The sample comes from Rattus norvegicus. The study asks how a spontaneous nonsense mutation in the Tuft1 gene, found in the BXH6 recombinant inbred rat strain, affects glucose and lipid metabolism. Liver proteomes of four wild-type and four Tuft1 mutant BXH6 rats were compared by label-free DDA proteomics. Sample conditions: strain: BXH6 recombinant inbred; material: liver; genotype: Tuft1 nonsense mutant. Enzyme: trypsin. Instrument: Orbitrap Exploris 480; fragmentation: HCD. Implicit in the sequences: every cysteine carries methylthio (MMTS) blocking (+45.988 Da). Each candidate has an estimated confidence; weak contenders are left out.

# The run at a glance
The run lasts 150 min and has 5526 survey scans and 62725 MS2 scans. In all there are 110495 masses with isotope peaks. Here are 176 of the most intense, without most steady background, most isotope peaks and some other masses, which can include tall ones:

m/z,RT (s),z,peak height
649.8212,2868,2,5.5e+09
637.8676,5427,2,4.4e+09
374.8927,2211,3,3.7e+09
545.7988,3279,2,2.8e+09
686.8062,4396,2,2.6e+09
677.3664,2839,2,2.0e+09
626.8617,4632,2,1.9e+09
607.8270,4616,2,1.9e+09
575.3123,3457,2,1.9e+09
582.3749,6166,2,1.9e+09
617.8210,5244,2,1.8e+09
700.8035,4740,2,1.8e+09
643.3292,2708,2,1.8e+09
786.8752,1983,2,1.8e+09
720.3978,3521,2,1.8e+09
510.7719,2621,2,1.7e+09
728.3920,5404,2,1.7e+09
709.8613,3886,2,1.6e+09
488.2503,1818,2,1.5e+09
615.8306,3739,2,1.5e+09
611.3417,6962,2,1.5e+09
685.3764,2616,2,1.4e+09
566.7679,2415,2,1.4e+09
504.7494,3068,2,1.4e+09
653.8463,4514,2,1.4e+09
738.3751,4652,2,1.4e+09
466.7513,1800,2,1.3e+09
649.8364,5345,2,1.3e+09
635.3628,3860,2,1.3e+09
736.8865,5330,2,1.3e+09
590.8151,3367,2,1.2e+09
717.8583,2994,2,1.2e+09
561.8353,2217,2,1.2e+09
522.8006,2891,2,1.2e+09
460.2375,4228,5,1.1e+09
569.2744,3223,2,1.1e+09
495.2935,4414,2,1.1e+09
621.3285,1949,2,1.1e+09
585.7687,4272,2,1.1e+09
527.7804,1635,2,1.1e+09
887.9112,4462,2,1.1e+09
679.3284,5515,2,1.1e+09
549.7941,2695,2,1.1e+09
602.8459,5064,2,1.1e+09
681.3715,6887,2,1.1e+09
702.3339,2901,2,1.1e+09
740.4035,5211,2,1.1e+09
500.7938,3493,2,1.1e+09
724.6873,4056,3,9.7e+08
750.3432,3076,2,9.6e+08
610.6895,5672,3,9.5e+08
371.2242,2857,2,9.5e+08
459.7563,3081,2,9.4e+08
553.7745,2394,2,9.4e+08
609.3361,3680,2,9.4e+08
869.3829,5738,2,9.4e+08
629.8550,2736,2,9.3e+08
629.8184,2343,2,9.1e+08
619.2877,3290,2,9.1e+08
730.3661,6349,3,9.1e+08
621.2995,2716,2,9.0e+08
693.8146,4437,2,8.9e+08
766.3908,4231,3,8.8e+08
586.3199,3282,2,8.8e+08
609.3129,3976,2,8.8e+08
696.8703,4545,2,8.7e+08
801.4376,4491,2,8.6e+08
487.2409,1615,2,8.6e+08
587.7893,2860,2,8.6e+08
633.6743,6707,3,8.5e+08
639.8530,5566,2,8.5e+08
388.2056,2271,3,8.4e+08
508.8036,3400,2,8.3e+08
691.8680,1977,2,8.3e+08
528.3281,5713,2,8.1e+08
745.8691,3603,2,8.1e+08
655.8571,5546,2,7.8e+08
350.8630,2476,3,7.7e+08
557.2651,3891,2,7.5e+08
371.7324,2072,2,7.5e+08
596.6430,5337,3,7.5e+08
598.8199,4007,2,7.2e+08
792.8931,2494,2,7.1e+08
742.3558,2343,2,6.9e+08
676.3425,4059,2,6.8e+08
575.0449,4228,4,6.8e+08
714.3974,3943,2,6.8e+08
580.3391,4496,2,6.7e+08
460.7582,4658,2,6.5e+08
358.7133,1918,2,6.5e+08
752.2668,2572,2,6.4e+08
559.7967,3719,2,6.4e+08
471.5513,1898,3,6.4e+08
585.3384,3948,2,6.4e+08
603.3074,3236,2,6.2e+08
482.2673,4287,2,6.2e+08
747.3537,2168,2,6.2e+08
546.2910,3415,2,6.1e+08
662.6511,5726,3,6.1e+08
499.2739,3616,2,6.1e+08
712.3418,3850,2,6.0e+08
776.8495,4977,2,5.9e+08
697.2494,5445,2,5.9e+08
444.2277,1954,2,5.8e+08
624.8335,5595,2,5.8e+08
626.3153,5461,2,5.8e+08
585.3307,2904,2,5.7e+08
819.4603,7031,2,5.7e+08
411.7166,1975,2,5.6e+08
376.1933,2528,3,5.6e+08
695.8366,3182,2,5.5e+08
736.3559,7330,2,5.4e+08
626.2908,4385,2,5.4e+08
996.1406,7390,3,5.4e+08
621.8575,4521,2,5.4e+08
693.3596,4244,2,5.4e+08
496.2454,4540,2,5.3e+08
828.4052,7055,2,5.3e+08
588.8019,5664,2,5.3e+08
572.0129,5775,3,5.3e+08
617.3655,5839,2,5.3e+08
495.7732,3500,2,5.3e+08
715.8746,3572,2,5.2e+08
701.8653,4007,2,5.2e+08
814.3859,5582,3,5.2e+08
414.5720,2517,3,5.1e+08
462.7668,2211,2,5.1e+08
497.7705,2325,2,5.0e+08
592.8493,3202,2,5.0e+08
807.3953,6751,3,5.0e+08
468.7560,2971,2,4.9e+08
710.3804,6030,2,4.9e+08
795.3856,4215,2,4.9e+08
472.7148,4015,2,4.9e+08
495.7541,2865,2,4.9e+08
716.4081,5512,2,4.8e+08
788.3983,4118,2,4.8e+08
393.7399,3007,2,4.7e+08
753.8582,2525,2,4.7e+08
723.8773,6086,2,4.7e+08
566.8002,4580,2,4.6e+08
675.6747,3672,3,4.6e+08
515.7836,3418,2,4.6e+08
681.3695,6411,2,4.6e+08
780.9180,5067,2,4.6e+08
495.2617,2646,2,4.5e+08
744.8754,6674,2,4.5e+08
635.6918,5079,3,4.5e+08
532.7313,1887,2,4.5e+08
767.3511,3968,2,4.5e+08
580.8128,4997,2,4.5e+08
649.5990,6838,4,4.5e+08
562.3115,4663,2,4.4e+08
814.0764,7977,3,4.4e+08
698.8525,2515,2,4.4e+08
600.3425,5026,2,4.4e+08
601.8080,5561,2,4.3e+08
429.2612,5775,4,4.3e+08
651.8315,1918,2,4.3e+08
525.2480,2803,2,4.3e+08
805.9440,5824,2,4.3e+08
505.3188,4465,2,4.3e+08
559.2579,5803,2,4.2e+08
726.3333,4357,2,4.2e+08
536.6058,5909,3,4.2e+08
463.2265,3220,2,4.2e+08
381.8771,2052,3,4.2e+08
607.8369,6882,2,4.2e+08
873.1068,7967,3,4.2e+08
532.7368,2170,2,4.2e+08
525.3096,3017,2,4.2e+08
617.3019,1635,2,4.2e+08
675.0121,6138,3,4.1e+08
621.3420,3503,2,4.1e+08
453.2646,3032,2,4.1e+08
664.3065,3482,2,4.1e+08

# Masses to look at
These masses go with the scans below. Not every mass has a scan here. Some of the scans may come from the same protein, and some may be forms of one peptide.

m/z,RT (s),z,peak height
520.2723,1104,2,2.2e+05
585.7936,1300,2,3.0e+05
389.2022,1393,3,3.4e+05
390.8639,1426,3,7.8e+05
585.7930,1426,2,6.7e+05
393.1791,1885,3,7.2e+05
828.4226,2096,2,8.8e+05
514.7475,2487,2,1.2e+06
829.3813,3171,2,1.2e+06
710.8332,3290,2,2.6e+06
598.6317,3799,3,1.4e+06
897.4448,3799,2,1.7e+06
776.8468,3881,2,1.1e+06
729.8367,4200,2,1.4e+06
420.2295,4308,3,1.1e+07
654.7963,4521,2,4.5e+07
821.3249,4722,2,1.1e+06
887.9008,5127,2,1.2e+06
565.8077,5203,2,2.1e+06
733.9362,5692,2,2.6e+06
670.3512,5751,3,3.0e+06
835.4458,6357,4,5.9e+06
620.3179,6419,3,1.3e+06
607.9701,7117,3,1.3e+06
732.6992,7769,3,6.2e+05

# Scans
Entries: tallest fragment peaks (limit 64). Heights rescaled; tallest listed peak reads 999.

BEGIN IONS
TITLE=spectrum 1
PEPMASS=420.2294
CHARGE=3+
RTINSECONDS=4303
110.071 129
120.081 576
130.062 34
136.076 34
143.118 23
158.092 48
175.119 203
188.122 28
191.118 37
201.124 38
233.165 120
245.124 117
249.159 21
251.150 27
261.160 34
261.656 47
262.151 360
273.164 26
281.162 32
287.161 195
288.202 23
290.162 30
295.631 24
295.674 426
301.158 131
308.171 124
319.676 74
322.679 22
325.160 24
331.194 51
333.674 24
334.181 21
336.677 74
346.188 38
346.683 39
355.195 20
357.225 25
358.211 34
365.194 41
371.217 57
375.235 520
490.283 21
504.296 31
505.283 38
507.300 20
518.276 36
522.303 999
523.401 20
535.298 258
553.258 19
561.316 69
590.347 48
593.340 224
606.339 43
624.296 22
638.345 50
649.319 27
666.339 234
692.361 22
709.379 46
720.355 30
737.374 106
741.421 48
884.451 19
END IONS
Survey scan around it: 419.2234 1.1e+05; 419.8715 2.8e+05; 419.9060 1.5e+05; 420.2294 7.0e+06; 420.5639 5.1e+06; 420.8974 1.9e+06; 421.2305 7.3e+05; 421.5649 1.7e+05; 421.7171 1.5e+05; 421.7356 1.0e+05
Fragment matches:
immonium H: 110.07
immonium F: 120.08
a2: 143.12
y1-17: 158.09
y1: 175.12
y3^2: 188.12
internal-IS: 201.12
internal-FI-28: 233.17
y2-17: 245.12
internal-LH: 251.15
internal-FI: 261.16
y4^2: 261.66
y2: 262.15
b3-18: 290.16
b3: 308.17
b6-17^2: 325.16
b6^2: 333.67
y3-18: 357.23
y3-17: 358.21
internal-HLN: 365.19
y3: 375.24
y4-18: 504.30
a5: 507.30
b5-17: 518.28
y4: 522.30
b5: 535.30
y5: 593.34
a6: 638.35
b6-17: 649.32
b6: 666.34
a7: 709.38
b7-17: 720.36
b7: 737.37
b8: 884.45
Leading candidate: GLHLNMAFISR
Confidence: confident
Lower-ranked matches: nothing close
Protein: Epoxide hydrolase 1 (Ephx1, P07687)

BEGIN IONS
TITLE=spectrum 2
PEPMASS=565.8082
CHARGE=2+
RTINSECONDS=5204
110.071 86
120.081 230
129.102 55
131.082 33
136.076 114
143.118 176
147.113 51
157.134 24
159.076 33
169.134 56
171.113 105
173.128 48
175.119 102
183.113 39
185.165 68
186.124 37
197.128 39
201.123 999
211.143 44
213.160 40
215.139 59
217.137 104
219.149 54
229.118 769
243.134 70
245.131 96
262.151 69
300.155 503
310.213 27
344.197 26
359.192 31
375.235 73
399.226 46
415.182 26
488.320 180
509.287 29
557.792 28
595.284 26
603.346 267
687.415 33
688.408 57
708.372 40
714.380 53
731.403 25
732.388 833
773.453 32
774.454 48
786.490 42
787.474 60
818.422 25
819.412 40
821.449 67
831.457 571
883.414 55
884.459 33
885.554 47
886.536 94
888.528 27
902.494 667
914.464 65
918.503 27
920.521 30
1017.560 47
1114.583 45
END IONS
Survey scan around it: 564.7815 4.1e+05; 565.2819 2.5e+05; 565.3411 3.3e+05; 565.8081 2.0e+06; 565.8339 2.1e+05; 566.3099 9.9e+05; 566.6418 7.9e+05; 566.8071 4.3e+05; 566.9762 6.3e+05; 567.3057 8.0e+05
Fragment matches:
internal-AV-28: 143.12
internal-AV: 171.11
y1: 175.12
a2: 201.12
b2: 229.12
y2: 262.15
b3: 300.16
y3: 375.24
b4: 399.23
internal-AVED: 415.18
y4: 488.32
y5: 603.35
y6-18: 714.38
y6: 732.39
y7: 831.46
y8: 902.49
Leading candidate: DLAVEDIISR
Confidence: confident
Lower-ranked matches: nothing close
Protein: Complement C8 alpha chain (C8a, D3ZWD6)

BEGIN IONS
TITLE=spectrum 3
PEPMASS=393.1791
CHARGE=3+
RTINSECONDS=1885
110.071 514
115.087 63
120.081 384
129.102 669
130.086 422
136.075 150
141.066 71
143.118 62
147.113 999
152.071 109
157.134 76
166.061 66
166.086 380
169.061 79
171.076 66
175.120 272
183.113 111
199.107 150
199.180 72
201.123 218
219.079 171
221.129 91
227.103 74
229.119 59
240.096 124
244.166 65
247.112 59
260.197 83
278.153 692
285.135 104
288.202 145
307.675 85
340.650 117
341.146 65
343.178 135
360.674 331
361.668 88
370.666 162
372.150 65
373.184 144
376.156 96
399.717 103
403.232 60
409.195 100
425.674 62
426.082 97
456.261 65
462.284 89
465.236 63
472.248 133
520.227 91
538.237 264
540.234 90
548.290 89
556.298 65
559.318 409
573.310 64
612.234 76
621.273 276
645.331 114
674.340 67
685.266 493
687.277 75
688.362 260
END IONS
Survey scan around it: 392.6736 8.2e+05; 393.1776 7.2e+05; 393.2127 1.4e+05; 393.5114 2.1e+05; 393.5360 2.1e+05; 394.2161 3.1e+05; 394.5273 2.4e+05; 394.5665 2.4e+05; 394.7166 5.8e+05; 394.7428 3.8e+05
Fragment matches:
immonium H: 110.07
y1-18: 129.10
y1-17: 130.09
y1: 147.11
a2: 201.12
b2: 229.12
y2: 278.15
y7^2: 425.67
b5-18: 548.29
y5: 612.23
Leading candidate: VEVTHCGQMK
Confidence: confident
Lower-ranked matches: nothing close
Protein: a variant or close relative of Protein argonaute-2 (Ago2, Q9QZ81)

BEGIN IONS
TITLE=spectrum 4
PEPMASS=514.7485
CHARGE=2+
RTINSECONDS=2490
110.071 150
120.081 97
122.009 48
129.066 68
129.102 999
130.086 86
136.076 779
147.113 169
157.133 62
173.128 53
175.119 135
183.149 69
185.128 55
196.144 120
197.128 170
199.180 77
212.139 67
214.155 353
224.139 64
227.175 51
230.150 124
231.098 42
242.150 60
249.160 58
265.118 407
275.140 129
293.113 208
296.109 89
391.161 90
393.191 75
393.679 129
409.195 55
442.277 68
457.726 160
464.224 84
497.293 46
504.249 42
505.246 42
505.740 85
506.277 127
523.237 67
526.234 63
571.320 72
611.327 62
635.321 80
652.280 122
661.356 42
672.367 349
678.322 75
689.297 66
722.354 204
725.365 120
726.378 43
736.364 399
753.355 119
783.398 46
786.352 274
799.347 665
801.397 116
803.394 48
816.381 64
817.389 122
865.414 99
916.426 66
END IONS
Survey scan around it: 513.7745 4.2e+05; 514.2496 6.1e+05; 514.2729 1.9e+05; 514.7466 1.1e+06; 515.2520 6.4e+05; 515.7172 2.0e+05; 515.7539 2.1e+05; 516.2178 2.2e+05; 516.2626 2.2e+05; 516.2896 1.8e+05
Fragment matches:
immonium F: 120.08
y1-18: 129.10
y1-17: 130.09
y1: 147.11
b2-18: 212.14
b2: 230.15
y2: 296.11
y3: 409.20
y7^2: 464.22
prec-18^2: 505.74
y4: 523.24
y5: 652.28
y6: 799.35
Leading candidate: TKFENLCK
Confidence: confident
Lower-ranked matches: nothing close
Protein: Heat shock protein HSP 90-alpha (Hsp90aa1, P82995)

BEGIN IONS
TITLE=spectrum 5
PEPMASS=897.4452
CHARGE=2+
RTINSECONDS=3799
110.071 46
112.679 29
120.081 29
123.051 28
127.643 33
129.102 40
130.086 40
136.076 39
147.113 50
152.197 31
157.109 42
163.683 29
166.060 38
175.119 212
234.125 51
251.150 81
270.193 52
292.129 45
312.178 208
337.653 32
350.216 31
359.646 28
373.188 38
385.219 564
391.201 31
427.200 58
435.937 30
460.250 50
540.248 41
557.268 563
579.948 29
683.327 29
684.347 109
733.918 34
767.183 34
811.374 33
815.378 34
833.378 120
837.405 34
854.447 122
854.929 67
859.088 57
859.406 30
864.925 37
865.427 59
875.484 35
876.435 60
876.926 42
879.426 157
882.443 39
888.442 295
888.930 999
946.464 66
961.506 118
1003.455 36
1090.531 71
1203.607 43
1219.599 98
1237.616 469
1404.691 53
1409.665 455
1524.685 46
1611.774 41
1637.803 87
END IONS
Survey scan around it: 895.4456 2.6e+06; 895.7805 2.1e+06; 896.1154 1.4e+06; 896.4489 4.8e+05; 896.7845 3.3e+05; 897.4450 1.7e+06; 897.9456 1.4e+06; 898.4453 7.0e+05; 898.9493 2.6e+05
Fragment matches:
immonium F: 120.08
y1-18: 157.11
y1: 175.12
b2: 270.19
y3-17: 373.19
b3: 385.22
b5-17: 540.25
b5: 557.27
b7: 833.38
prec-18^2: 888.44
prec-17^2: 888.93
b8: 946.46
y9: 961.51
b11: 1203.61
y11-18: 1219.60
y11: 1237.62
b13: 1404.69
y13: 1409.67
y14: 1524.69
Leading candidate: RLDGDFELGSISNQSR
Confidence: confident
Lower-ranked matches: nothing close
Protein: Phosphatidylcholine translocator ABCB4 (Abcb4, Q08201)

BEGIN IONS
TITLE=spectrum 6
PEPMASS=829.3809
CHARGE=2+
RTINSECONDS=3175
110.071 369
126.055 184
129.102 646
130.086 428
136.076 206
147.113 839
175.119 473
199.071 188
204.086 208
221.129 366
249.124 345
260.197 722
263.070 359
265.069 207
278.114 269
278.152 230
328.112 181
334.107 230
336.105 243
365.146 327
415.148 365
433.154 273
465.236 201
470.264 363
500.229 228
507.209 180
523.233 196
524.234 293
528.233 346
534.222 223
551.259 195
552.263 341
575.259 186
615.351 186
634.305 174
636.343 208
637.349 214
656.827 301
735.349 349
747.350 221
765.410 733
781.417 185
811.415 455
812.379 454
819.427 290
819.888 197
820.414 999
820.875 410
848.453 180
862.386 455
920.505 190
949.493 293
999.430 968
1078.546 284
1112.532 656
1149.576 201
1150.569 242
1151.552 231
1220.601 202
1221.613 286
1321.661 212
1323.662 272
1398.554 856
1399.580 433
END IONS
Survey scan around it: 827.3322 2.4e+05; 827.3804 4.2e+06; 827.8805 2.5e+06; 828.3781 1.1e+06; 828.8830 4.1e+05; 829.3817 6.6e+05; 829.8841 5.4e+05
Fragment matches:
immonium H: 110.07
y1-18: 129.10
y1-17: 130.09
y1: 147.11
b2-18: 199.07
y2: 260.20
b3-18: 328.11
b4-18: 415.15
b4: 433.15
y8^2: 500.23
b5-18: 528.23
y11^2: 656.83
y6: 747.35
prec-17^2: 820.88
y7: 862.39
y8: 999.43
y9: 1112.53
b12: 1398.55
Leading candidate: DTESLLHDENEDLK
Confidence: confident
Lower-ranked matches: nothing close
Protein: Peptide chain release factor 1-like, mitochondrial (Mtrf1l, Q4V7E5)

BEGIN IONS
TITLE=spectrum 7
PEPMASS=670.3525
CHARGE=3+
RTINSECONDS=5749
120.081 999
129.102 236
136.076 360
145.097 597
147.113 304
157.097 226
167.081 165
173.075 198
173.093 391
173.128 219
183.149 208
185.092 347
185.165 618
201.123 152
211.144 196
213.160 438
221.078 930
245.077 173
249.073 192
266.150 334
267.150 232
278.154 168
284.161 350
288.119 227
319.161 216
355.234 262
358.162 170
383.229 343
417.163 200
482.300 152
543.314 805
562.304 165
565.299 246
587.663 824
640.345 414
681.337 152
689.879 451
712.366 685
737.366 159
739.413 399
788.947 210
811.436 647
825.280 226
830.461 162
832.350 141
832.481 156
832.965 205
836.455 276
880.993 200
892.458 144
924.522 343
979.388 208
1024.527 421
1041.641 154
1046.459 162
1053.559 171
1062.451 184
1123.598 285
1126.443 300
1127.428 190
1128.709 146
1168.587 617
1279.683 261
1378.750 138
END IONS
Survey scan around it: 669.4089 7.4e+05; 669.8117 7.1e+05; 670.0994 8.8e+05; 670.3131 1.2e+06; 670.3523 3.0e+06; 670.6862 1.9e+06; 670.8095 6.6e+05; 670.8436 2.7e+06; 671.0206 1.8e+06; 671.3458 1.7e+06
Fragment matches:
y1-18: 129.10
y1: 147.11
a2: 221.08
b2: 249.07
internal-VPS-18: 266.15
internal-VPS: 284.16
internal-VVVG: 355.23
internal-VPSV: 383.23
internal-PSVVV: 482.30
y5: 543.31
y11^2: 562.30
y18^3: 587.66
y13^2: 640.35
y14^2: 689.88
y15^2: 739.41
y16^2: 788.95
y8: 836.46
y18^2: 880.99
y10: 1024.53
y11: 1123.60
y13: 1279.68
y14: 1378.75
Leading candidate: CVPSVVVGVVGMGHVPGIEK
Confidence: confident
Lower-ranked matches: nothing close
Protein: TraB domain containing (Trabd, A0ABK0M1Y9)

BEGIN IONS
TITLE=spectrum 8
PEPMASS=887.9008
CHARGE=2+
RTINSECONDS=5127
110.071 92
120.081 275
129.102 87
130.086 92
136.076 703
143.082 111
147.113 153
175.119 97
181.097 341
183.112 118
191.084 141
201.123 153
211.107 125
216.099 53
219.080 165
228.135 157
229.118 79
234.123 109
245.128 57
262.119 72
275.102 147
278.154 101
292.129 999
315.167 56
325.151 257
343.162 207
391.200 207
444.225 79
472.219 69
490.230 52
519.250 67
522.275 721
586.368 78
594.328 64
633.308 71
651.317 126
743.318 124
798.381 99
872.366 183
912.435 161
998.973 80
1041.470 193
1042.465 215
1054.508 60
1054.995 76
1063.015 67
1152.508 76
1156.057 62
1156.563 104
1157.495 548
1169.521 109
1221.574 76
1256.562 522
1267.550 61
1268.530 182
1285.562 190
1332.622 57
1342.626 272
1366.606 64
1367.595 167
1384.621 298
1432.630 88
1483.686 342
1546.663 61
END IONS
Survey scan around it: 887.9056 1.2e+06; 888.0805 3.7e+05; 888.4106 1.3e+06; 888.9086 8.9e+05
Fragment matches:
immonium F: 120.08
y1-18: 129.10
y1-17: 130.09
immonium Y: 136.08
y1: 147.11
internal-QS: 216.10
internal-QV: 228.14
internal-NF-28: 234.12
internal-PF: 245.13
internal-NF: 262.12
b2-17: 275.10
y2: 278.15
b2: 292.13
internal-VQS: 315.17
b3: 391.20
y4: 522.28
y5-18: 633.31
y5: 651.32
y6: 798.38
y7: 912.44
y8: 1041.47
y8+i: 1042.47
y9-17: 1152.51
y9: 1169.52
y10: 1256.56
y11-18: 1366.61
y11-17: 1367.60
y11: 1384.62
y12: 1483.69
Leading candidate: YQVQSQENFEPFMK
Confidence: fairly confident
Lower-ranked matches: nothing close
Protein: Fatty acid-binding protein, liver (Fabp1, P02692)

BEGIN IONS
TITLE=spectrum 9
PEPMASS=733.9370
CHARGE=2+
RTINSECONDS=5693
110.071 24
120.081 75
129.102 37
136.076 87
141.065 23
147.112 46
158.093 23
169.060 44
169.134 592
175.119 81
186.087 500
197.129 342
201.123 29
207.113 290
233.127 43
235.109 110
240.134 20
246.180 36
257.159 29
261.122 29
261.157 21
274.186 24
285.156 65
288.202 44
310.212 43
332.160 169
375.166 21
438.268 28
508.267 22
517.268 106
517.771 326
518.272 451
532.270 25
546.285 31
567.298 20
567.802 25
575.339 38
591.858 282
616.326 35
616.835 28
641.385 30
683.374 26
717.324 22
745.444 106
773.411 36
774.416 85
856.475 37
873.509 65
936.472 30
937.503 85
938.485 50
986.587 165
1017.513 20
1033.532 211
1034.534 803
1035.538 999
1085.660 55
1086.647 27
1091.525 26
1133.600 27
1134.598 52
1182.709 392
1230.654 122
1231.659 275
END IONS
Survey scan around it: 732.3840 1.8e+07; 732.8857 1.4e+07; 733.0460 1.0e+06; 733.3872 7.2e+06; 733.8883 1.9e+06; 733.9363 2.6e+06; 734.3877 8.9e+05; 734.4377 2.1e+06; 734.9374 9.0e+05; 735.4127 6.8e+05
Fragment matches:
y1-18: 129.10
y1: 147.11
a2: 158.09
b2-17: 169.06
b2: 186.09
y2: 246.18
a3: 257.16
b3: 285.16
internal-PVL: 310.21
internal-PVLQ: 438.27
y5: 575.34
y11^2: 591.86
y12^2: 641.39
y7: 745.44
y8-17: 856.48
y8: 873.51
y9: 986.59
y10: 1085.66
y11: 1182.71
Leading candidate: ANVPVLQGLSLEVK
Confidence: confident
Lower-ranked matches: nothing close
Protein: Phosphatidylcholine translocator ABCB4 (Abcb4, Q08201)

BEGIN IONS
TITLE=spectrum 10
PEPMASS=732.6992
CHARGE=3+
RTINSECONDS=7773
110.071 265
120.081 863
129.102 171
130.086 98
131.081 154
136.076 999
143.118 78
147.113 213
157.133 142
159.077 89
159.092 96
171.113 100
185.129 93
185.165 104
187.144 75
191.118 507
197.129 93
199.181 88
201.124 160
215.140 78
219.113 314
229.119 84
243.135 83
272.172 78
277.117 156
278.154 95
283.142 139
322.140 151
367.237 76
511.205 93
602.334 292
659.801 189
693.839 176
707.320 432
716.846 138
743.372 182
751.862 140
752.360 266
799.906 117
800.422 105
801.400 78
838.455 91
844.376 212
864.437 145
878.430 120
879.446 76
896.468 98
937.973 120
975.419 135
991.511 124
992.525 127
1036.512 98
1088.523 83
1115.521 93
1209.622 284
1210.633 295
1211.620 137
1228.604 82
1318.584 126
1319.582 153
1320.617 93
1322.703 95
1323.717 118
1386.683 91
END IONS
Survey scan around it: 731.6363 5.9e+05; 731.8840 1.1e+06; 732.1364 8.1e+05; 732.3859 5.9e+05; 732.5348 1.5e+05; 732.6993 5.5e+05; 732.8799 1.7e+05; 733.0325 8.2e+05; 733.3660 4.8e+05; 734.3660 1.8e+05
Fragment matches:
immonium H: 110.07
immonium F: 120.08
y1-18: 129.10
y1-17: 130.09
a2: 131.08
immonium Y: 136.08
y1: 147.11
b2: 159.08
y2: 278.15
b3: 322.14
y5: 602.33
y12^2: 693.84
y13^2: 743.37
y7: 838.46
y15^2: 864.44
y16^2: 937.97
y9: 1115.52
y10: 1228.60
y12: 1386.68
Leading candidate: SAYFELVSALCQHVPQVMK
Confidence: confident
Lower-ranked matches: nothing close
Protein: E3 ubiquitin-protein ligase listerin (Ltn1, F1M9Q3)

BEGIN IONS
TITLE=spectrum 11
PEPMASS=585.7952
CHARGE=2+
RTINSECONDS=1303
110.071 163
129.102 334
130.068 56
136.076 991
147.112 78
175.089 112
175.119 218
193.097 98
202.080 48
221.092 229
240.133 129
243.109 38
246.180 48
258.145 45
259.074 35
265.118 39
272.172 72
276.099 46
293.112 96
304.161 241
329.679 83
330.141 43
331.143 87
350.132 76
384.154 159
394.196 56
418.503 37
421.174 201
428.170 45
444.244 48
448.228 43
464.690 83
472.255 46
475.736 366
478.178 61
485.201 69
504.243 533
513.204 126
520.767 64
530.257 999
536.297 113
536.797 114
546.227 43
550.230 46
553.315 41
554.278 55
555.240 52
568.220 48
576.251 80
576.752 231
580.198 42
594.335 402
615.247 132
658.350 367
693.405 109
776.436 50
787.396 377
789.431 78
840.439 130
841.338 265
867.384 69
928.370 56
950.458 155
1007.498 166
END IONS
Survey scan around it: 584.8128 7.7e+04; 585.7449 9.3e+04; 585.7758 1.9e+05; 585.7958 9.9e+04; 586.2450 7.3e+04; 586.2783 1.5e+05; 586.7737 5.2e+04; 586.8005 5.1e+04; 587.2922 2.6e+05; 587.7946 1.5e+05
Fragment matches:
immonium H: 110.07
y1-18: 129.10
y1: 147.11
a2: 175.09
y2: 246.18
b3: 331.14
b4: 478.18
y5: 594.34
y6: 693.41
y7-64: 776.44
y7: 840.44
Leading candidate: MAQM[Oxidation]VPNHVK
Confidence: fairly confident
Lower-ranked matches: nothing close
Protein: Epoxide hydrolase 1 (Ephx1, P07687)
Another precursor seems to contribute: YGYEKPEER (2+, m/z 585.77): y1 175.12, b2 221.09, y2 304.16, b3 384.15, y4 530.26, y5 658.35, y6 787.40, b7 867.38, y7 950.46

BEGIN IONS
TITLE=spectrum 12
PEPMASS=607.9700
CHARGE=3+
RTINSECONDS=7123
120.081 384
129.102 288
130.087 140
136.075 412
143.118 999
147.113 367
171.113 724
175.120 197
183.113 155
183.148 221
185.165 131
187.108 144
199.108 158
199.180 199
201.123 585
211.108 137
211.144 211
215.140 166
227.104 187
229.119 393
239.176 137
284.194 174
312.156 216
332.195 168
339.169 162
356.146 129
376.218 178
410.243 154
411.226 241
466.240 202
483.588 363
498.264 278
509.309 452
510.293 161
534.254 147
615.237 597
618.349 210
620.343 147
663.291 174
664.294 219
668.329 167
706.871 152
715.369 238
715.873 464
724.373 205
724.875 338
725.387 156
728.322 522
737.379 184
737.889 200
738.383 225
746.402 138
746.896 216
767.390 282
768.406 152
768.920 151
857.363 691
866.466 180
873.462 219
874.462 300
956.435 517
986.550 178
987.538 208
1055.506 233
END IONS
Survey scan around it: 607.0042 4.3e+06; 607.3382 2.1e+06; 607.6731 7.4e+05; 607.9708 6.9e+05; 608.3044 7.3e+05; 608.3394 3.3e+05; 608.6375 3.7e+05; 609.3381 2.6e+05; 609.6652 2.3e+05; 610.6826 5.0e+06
Fragment matches:
immonium Y: 136.08
y1: 175.12
a2: 201.12
b2-18: 211.11
b2: 229.12
internal-PDV: 312.16
b3-18: 339.17
y5-17^2: 356.15
internal-PDVV: 411.23
y3: 466.24
internal-PDVVV: 510.29
y4: 615.24
b6: 668.33
y5: 728.32
b7: 767.39
y6: 857.36
b8: 866.47
y7: 956.44
y8: 1055.51
Leading candidate: EVQPDVVVVELCQYR
Confidence: confident
Lower-ranked matches: nothing close
Protein: TraB domain containing (Trabd, A0ABK0M1Y9)

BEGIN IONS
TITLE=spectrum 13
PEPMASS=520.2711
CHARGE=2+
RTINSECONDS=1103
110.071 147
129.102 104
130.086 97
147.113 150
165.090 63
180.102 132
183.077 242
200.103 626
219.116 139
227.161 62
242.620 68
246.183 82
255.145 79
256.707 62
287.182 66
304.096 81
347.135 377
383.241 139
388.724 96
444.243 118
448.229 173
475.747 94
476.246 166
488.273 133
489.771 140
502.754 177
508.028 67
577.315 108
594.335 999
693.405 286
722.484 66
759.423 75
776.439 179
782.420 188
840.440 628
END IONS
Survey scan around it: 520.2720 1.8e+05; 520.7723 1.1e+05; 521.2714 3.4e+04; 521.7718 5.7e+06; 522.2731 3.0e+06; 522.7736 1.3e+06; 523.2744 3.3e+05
Against scan 11, the neutral mass is about 131.05 Da lighter. The peaks in common include scan 11's y1, y2, y5, y6 and y7. Shifted by that mass: that scan's b4 to 347.14 (b3 here).
Fragment matches:
immonium H: 110.07
y1-18: 129.10
y1-17: 130.09
y1: 147.11
b2-17: 183.08
b2: 200.10
y2: 246.18
b3: 347.14
y3: 383.24
internal-VPNH: 448.23
prec-64^2: 488.27
y5-17: 577.32
y5: 594.34
y6: 693.41
y7-64: 776.44
y7: 840.44
Leading candidate: AQM[Oxidation]VPNHVK
Confidence: confident
Lower-ranked matches: nothing close
Protein: Epoxide hydrolase 1 (Ephx1, P07687)

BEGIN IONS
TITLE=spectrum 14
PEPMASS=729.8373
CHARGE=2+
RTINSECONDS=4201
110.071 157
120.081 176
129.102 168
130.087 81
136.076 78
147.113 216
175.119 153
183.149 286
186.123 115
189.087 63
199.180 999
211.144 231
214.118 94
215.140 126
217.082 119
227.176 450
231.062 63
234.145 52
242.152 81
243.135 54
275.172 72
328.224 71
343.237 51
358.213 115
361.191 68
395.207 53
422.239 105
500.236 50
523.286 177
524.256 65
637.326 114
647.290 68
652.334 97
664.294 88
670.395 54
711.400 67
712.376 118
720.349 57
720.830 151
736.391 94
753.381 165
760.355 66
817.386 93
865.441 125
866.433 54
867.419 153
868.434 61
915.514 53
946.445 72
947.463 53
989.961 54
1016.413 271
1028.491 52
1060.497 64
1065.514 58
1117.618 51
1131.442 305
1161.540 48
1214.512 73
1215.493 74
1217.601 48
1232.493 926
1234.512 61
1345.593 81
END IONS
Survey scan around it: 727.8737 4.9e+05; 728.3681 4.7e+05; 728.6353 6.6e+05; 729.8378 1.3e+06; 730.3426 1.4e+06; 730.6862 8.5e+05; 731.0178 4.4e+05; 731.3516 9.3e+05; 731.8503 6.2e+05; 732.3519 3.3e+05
Fragment matches:
immonium F: 120.08
y1-18: 129.10
y1-17: 130.09
y1: 147.11
internal-TD-28: 189.09
a2: 199.18
internal-LT: 215.14
internal-TD: 217.08
b2: 227.18
y2: 275.17
b3: 328.22
y3: 422.24
y4: 523.29
y5: 652.33
y11-18^2: 664.29
prec-18^2: 720.83
y6: 753.38
y7: 867.42
y8: 1016.41
y9: 1131.44
y10: 1232.49
y11: 1345.59
Leading candidate: LLTDCNTETFQK
Confidence: confident
Lower-ranked matches: nothing close
Protein: Vacuolar protein sorting-associated protein 53 homolog (Vps53, A6HGU5)

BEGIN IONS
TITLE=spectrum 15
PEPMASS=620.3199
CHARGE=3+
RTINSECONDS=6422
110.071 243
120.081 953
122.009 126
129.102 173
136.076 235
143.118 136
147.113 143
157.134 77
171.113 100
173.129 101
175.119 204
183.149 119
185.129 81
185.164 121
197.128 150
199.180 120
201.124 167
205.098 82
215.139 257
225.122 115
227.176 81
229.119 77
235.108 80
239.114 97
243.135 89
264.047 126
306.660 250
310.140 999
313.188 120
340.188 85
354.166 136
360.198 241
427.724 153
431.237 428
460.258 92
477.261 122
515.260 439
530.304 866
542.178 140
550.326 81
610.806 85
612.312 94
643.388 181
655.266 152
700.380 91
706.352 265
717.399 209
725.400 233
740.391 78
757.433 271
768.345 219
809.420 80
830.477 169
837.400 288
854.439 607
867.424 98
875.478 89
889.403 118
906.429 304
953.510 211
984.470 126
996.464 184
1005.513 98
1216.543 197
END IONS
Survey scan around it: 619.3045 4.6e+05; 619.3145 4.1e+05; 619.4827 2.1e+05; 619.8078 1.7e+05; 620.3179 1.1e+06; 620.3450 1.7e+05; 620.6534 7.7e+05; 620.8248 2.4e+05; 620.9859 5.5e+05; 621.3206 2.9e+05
Fragment matches:
immonium H: 110.07
immonium Y: 136.08
internal-VA-28: 143.12
internal-VA: 171.11
y1: 175.12
internal-EV-28: 201.12
internal-LE-28: 215.14
internal-LE-18: 225.12
internal-EV: 229.12
b2: 239.11
internal-LE: 243.14
internal-CN: 264.05
b5^2: 306.66
internal-PLE: 340.19
y3: 360.20
b7^2: 427.72
y4: 431.24
b8^2: 477.26
b4: 515.26
y5: 530.30
b5: 612.31
y6: 643.39
b12-17^2: 706.35
b6: 725.40
y7: 757.43
b7: 854.44
y8-17: 889.40
y8: 906.43
b8: 953.51
b10: 1216.54
Leading candidate: HTYLPLEVCNIVAGQR
Confidence: confident
Lower-ranked matches: nothing close
Protein: Protein argonaute-2 (Ago2, Q9QZ81)

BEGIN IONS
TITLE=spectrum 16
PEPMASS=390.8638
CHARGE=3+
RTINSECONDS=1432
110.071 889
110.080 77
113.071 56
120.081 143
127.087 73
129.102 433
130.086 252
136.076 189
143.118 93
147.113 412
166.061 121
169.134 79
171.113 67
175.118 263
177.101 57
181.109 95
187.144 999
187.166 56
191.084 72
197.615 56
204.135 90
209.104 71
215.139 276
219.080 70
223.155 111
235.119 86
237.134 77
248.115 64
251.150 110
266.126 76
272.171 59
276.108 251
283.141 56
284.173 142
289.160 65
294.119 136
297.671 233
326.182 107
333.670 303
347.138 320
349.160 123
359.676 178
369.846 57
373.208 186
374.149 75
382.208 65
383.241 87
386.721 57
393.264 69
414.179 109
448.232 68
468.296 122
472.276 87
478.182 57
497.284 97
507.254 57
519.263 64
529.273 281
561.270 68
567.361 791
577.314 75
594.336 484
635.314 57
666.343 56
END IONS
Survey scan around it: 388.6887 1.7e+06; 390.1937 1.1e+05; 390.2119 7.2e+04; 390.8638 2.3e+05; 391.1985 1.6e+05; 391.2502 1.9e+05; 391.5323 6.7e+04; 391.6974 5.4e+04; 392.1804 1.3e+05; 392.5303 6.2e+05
The same neutral mass as scan 11, at another charge, but 2 min later. A modification may sit on another residue here, which would move the fragments between the two sites. Shared peaks include scan 11's b4, y1 and y5.
Fragment matches:
immonium H: 110.07
y1-18: 129.10
y1-17: 130.09
y1: 147.11
a2: 191.08
b2: 219.08
b3-64: 283.14
y5-17^2: 289.16
y5^2: 297.67
b3: 347.14
internal-PNH: 349.16
y3: 383.24
b4-64: 414.18
internal-VPNH: 448.23
b4: 478.18
y4: 497.28
y5-17: 577.31
y5: 594.34
Leading candidate: M[Oxidation]AQMVPNHVK
Confidence: confident
Lower-ranked matches: nothing close
Protein: Epoxide hydrolase 1 (Ephx1, P07687)

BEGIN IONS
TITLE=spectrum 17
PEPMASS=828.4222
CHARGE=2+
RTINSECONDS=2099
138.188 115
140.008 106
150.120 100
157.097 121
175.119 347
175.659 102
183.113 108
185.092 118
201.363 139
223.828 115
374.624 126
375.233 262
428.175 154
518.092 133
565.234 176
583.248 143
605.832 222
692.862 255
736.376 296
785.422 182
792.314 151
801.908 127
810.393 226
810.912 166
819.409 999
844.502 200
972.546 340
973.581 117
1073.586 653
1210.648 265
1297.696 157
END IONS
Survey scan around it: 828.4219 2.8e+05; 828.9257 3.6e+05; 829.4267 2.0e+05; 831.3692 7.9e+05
Fragment matches:
a2: 157.10
y1: 175.12
b2: 185.09
y3: 375.23
b5-18: 428.18
b6-18: 565.23
b6: 583.25
y10^2: 605.83
y12^2: 692.86
y13^2: 736.38
prec-18^2: 819.41
y7: 844.50
y8: 972.55
y9: 1073.59
y10: 1210.65
y11: 1297.70
Leading candidate: SPSSSHTQENLITVR
Confidence: confident
Lower-ranked matches: nothing close
Protein: Interferon regulatory factor 9 (Irf9, A0A8I5ZQE9)

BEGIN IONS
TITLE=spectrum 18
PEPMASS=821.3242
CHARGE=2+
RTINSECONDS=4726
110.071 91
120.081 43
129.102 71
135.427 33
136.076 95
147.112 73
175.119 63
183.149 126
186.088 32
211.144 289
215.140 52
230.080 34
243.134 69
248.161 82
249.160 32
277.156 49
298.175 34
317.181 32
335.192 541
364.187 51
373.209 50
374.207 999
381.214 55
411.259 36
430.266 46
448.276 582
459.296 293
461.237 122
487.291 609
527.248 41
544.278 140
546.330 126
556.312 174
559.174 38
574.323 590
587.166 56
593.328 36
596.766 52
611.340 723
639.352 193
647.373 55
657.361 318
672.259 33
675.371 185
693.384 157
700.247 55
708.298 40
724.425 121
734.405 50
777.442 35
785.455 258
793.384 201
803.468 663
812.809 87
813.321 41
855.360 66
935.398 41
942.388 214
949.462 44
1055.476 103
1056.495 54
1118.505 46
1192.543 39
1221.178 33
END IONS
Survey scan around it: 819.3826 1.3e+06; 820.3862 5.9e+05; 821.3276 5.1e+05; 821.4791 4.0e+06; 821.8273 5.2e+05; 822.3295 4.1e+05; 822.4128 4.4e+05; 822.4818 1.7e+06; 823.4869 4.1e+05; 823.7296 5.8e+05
Fragment matches:
immonium H: 110.07
immonium F: 120.08
y1: 175.12
b2: 186.09
a5: 559.17
b5: 587.17
y10^2: 596.77
a6: 672.26
b6: 700.25
prec-17^2: 812.81
y7: 855.36
y8: 942.39
y9: 1055.48
y10: 1192.54
Leading candidate: NACDHLSGFNVCNR
Confidence: fairly confident
Lower-ranked matches: nothing close
Protein: Splicing factor 3B, subunit 6 (Sf3b6, M0R835)

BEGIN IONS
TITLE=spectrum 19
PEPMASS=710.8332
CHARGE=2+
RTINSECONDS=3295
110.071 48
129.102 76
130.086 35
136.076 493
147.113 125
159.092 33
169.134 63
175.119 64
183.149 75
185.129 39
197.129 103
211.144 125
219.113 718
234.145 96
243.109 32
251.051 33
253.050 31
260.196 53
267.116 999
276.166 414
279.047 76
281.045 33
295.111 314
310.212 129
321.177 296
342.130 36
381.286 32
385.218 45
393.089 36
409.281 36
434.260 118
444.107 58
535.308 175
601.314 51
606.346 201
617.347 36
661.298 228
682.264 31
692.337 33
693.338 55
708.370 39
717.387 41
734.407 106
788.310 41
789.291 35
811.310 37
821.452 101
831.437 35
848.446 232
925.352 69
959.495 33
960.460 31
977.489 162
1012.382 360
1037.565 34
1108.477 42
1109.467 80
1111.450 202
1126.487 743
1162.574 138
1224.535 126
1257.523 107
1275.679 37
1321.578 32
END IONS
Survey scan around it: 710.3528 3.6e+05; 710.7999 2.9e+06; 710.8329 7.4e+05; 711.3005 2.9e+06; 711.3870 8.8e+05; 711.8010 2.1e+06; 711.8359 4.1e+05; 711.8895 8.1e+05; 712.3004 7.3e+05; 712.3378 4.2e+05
Fragment matches:
a2: 169.13
y1: 175.12
b2: 197.13
y2: 276.17
b3: 310.21
a4: 381.29
b4: 409.28
y11^2: 661.30
y5: 682.26
y6: 811.31
y7: 925.35
y8: 1012.38
y9: 1111.45
y10: 1224.54
y11: 1321.58
Leading candidate: VPLVSNEECQTR
Confidence: confident
Lower-ranked matches: nothing close
Protein: Coagulation factor XI (F11, A0A0G2K4I9)
Another precursor seems to contribute: YMCENQATISSK (2+, m/z 710.80): y1 147.11, y2 234.15, b2 295.11, y3 321.18, y4 434.26, b3 444.11, y5 535.31, y6 606.35, y7 734.41, y8 848.45, y9 977.49, y10 1126.49, y11 1257.52

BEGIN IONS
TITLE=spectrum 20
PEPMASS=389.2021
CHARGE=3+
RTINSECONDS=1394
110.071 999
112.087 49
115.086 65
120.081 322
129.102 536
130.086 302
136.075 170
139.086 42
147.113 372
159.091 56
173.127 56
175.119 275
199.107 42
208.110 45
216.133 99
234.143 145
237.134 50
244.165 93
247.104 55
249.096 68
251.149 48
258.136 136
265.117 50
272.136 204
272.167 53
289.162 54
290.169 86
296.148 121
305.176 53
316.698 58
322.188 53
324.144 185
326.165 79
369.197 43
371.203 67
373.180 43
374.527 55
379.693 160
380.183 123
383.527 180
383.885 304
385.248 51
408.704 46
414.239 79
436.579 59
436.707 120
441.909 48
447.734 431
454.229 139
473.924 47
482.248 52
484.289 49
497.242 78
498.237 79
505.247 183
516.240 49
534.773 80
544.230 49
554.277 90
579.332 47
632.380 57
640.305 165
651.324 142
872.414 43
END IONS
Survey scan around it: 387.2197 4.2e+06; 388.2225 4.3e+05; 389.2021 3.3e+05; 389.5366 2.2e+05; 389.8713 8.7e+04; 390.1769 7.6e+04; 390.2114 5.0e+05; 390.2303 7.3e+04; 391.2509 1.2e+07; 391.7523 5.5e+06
Fragment matches:
immonium R-17: 112.09
immonium F: 120.08
y1: 175.12
b4^2: 258.14
b2: 272.14
y2: 322.19
y5^2: 326.17
prec-17^3: 383.53
y7^2: 447.73
b4-17: 498.24
y8^2: 505.25
y4: 554.28
y5: 651.32
Leading candidate: RDSRPTMFR
Confidence: confident
Lower-ranked matches: nothing close
Protein: Lipopolysaccharide-responsive and beige-like anchor protein (Lrba, A0A0G2JYR4)

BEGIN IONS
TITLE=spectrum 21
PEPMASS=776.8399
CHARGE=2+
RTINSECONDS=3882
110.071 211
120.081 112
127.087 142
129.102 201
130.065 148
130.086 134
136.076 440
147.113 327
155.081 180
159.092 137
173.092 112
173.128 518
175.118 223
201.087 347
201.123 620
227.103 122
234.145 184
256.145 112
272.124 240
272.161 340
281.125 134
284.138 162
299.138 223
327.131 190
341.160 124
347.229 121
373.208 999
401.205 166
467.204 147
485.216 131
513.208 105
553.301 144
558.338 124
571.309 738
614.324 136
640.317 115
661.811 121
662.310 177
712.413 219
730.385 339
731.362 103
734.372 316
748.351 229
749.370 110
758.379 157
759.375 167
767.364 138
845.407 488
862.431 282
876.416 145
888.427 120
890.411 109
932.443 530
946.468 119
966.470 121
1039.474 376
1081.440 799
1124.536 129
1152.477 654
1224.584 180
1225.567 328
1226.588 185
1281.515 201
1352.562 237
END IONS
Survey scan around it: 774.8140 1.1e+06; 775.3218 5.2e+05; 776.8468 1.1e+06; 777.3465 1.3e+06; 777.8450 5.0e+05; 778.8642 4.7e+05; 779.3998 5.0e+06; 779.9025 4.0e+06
Fragment matches:
a2: 173.13
y1: 175.12
b2: 201.12
internal-AEA: 272.12
b3: 272.16
a4: 373.21
b4: 401.21
y5: 558.34
y7: 730.39
y8: 845.41
y9: 932.44
y10: 1081.44
y11: 1152.48
y12: 1281.52
y13: 1352.56
Leading candidate: SLAEACSDGDVNAVR
Confidence: confident
Lower-ranked matches: nothing close
Protein: K Homology domain-containing protein (Ankhd1, A0ABK0LAD1)

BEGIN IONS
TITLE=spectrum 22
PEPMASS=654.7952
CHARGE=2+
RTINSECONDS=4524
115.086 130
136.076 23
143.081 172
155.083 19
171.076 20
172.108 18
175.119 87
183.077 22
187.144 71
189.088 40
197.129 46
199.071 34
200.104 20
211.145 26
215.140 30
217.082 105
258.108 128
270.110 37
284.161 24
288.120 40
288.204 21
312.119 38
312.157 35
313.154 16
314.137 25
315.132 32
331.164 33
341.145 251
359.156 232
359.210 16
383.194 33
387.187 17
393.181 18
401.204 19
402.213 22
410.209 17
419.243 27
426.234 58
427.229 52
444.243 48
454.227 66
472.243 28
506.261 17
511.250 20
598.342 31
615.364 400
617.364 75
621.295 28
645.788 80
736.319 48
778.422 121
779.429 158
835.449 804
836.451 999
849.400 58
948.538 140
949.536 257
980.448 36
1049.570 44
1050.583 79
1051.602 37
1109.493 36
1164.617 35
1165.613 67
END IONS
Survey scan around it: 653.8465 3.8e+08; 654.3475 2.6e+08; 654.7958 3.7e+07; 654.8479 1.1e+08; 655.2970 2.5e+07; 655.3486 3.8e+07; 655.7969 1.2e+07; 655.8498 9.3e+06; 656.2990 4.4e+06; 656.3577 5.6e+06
Fragment matches:
a2: 172.11
b2-17: 183.08
b2: 200.10
b3-17: 312.12
y3: 393.18
y4: 506.26
y5: 621.30
prec-18^2: 645.79
y6: 736.32
y7: 849.40
y8: 980.45
y9: 1109.49
Leading candidate: QAEMLDDLMDK
Confidence: fairly confident
Lower-ranked matches: nothing close
Protein: Adenylate kinase 2, mitochondrial (Ak2, P29410)
Another precursor seems to contribute: AADTIGYPVMIR (2+, m/z 653.85): b2 143.08, y1 175.12, b3 258.11, y2 288.20, b4 359.16, y3 419.24, b5 472.24, y5 615.36, y7 835.45, y8 948.54, y10 1164.62

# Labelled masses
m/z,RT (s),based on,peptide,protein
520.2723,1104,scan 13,AQM[Oxidation]VPNHVK,Ephx1
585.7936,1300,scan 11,MAQM[Oxidation]VPNHVK,Ephx1
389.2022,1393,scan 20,RDSRPTMFR,Lrba
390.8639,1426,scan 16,M[Oxidation]AQMVPNHVK,Ephx1
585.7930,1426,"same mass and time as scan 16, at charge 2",M[Oxidation]AQMVPNHVK,Ephx1
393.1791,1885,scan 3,VEVTHCGQMK,a variant or close relative of Ago2
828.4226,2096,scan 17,SPSSSHTQENLITVR,Irf9
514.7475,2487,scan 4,TKFENLCK,Hsp90aa1
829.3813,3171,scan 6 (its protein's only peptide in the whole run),DTESLLHDENEDLK,Mtrf1l (rests on one peptide)
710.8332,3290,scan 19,VPLVSNEECQTR,F11
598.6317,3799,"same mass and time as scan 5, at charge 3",RLDGDFELGSISNQSR,Abcb4
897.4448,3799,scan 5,RLDGDFELGSISNQSR,Abcb4
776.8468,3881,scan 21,SLAEACSDGDVNAVR,Ankhd1
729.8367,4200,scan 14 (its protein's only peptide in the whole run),LLTDCNTETFQK,Vps53 (rests on one peptide)
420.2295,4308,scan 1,GLHLNMAFISR,Ephx1
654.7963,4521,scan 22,QAEMLDDLMDK,Ak2
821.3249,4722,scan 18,NACDHLSGFNVCNR,Sf3b6
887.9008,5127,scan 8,YQVQSQENFEPFMK,Fabp1
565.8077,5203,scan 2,DLAVEDIISR,C8a
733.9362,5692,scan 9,ANVPVLQGLSLEVK,Abcb4
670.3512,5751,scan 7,CVPSVVVGVVGMGHVPGIEK,Trabd
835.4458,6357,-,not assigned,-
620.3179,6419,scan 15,HTYLPLEVCNIVAGQR,Ago2
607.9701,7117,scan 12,EVQPDVVVVELCQYR,Trabd
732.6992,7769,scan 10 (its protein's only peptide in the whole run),SAYFELVSALCQHVPQVMK,Ltn1 (rests on one peptide)

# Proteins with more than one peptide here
- Scans 1, 11, 13 and 16: 3 peptides of Epoxide hydrolase 1 (Ephx1, P07687). These scans cover residues 235-255 of its 455 residues.
- Scans 3 and 15: 2 peptides of Protein argonaute-2 (Ago2, Q9QZ81) or of its close relatives.
- Scans 5 and 9: 2 peptides of Phosphatidylcholine translocator ABCB4 (Abcb4, Q08201). These scans cover residues 13-28 and 1046-1059 of its 1278 residues.
- Scans 7 and 12: 2 peptides of TraB domain containing (Trabd, A0ABK0M1Y9). These scans cover residues 128-142 and 318-337 of its 408 residues.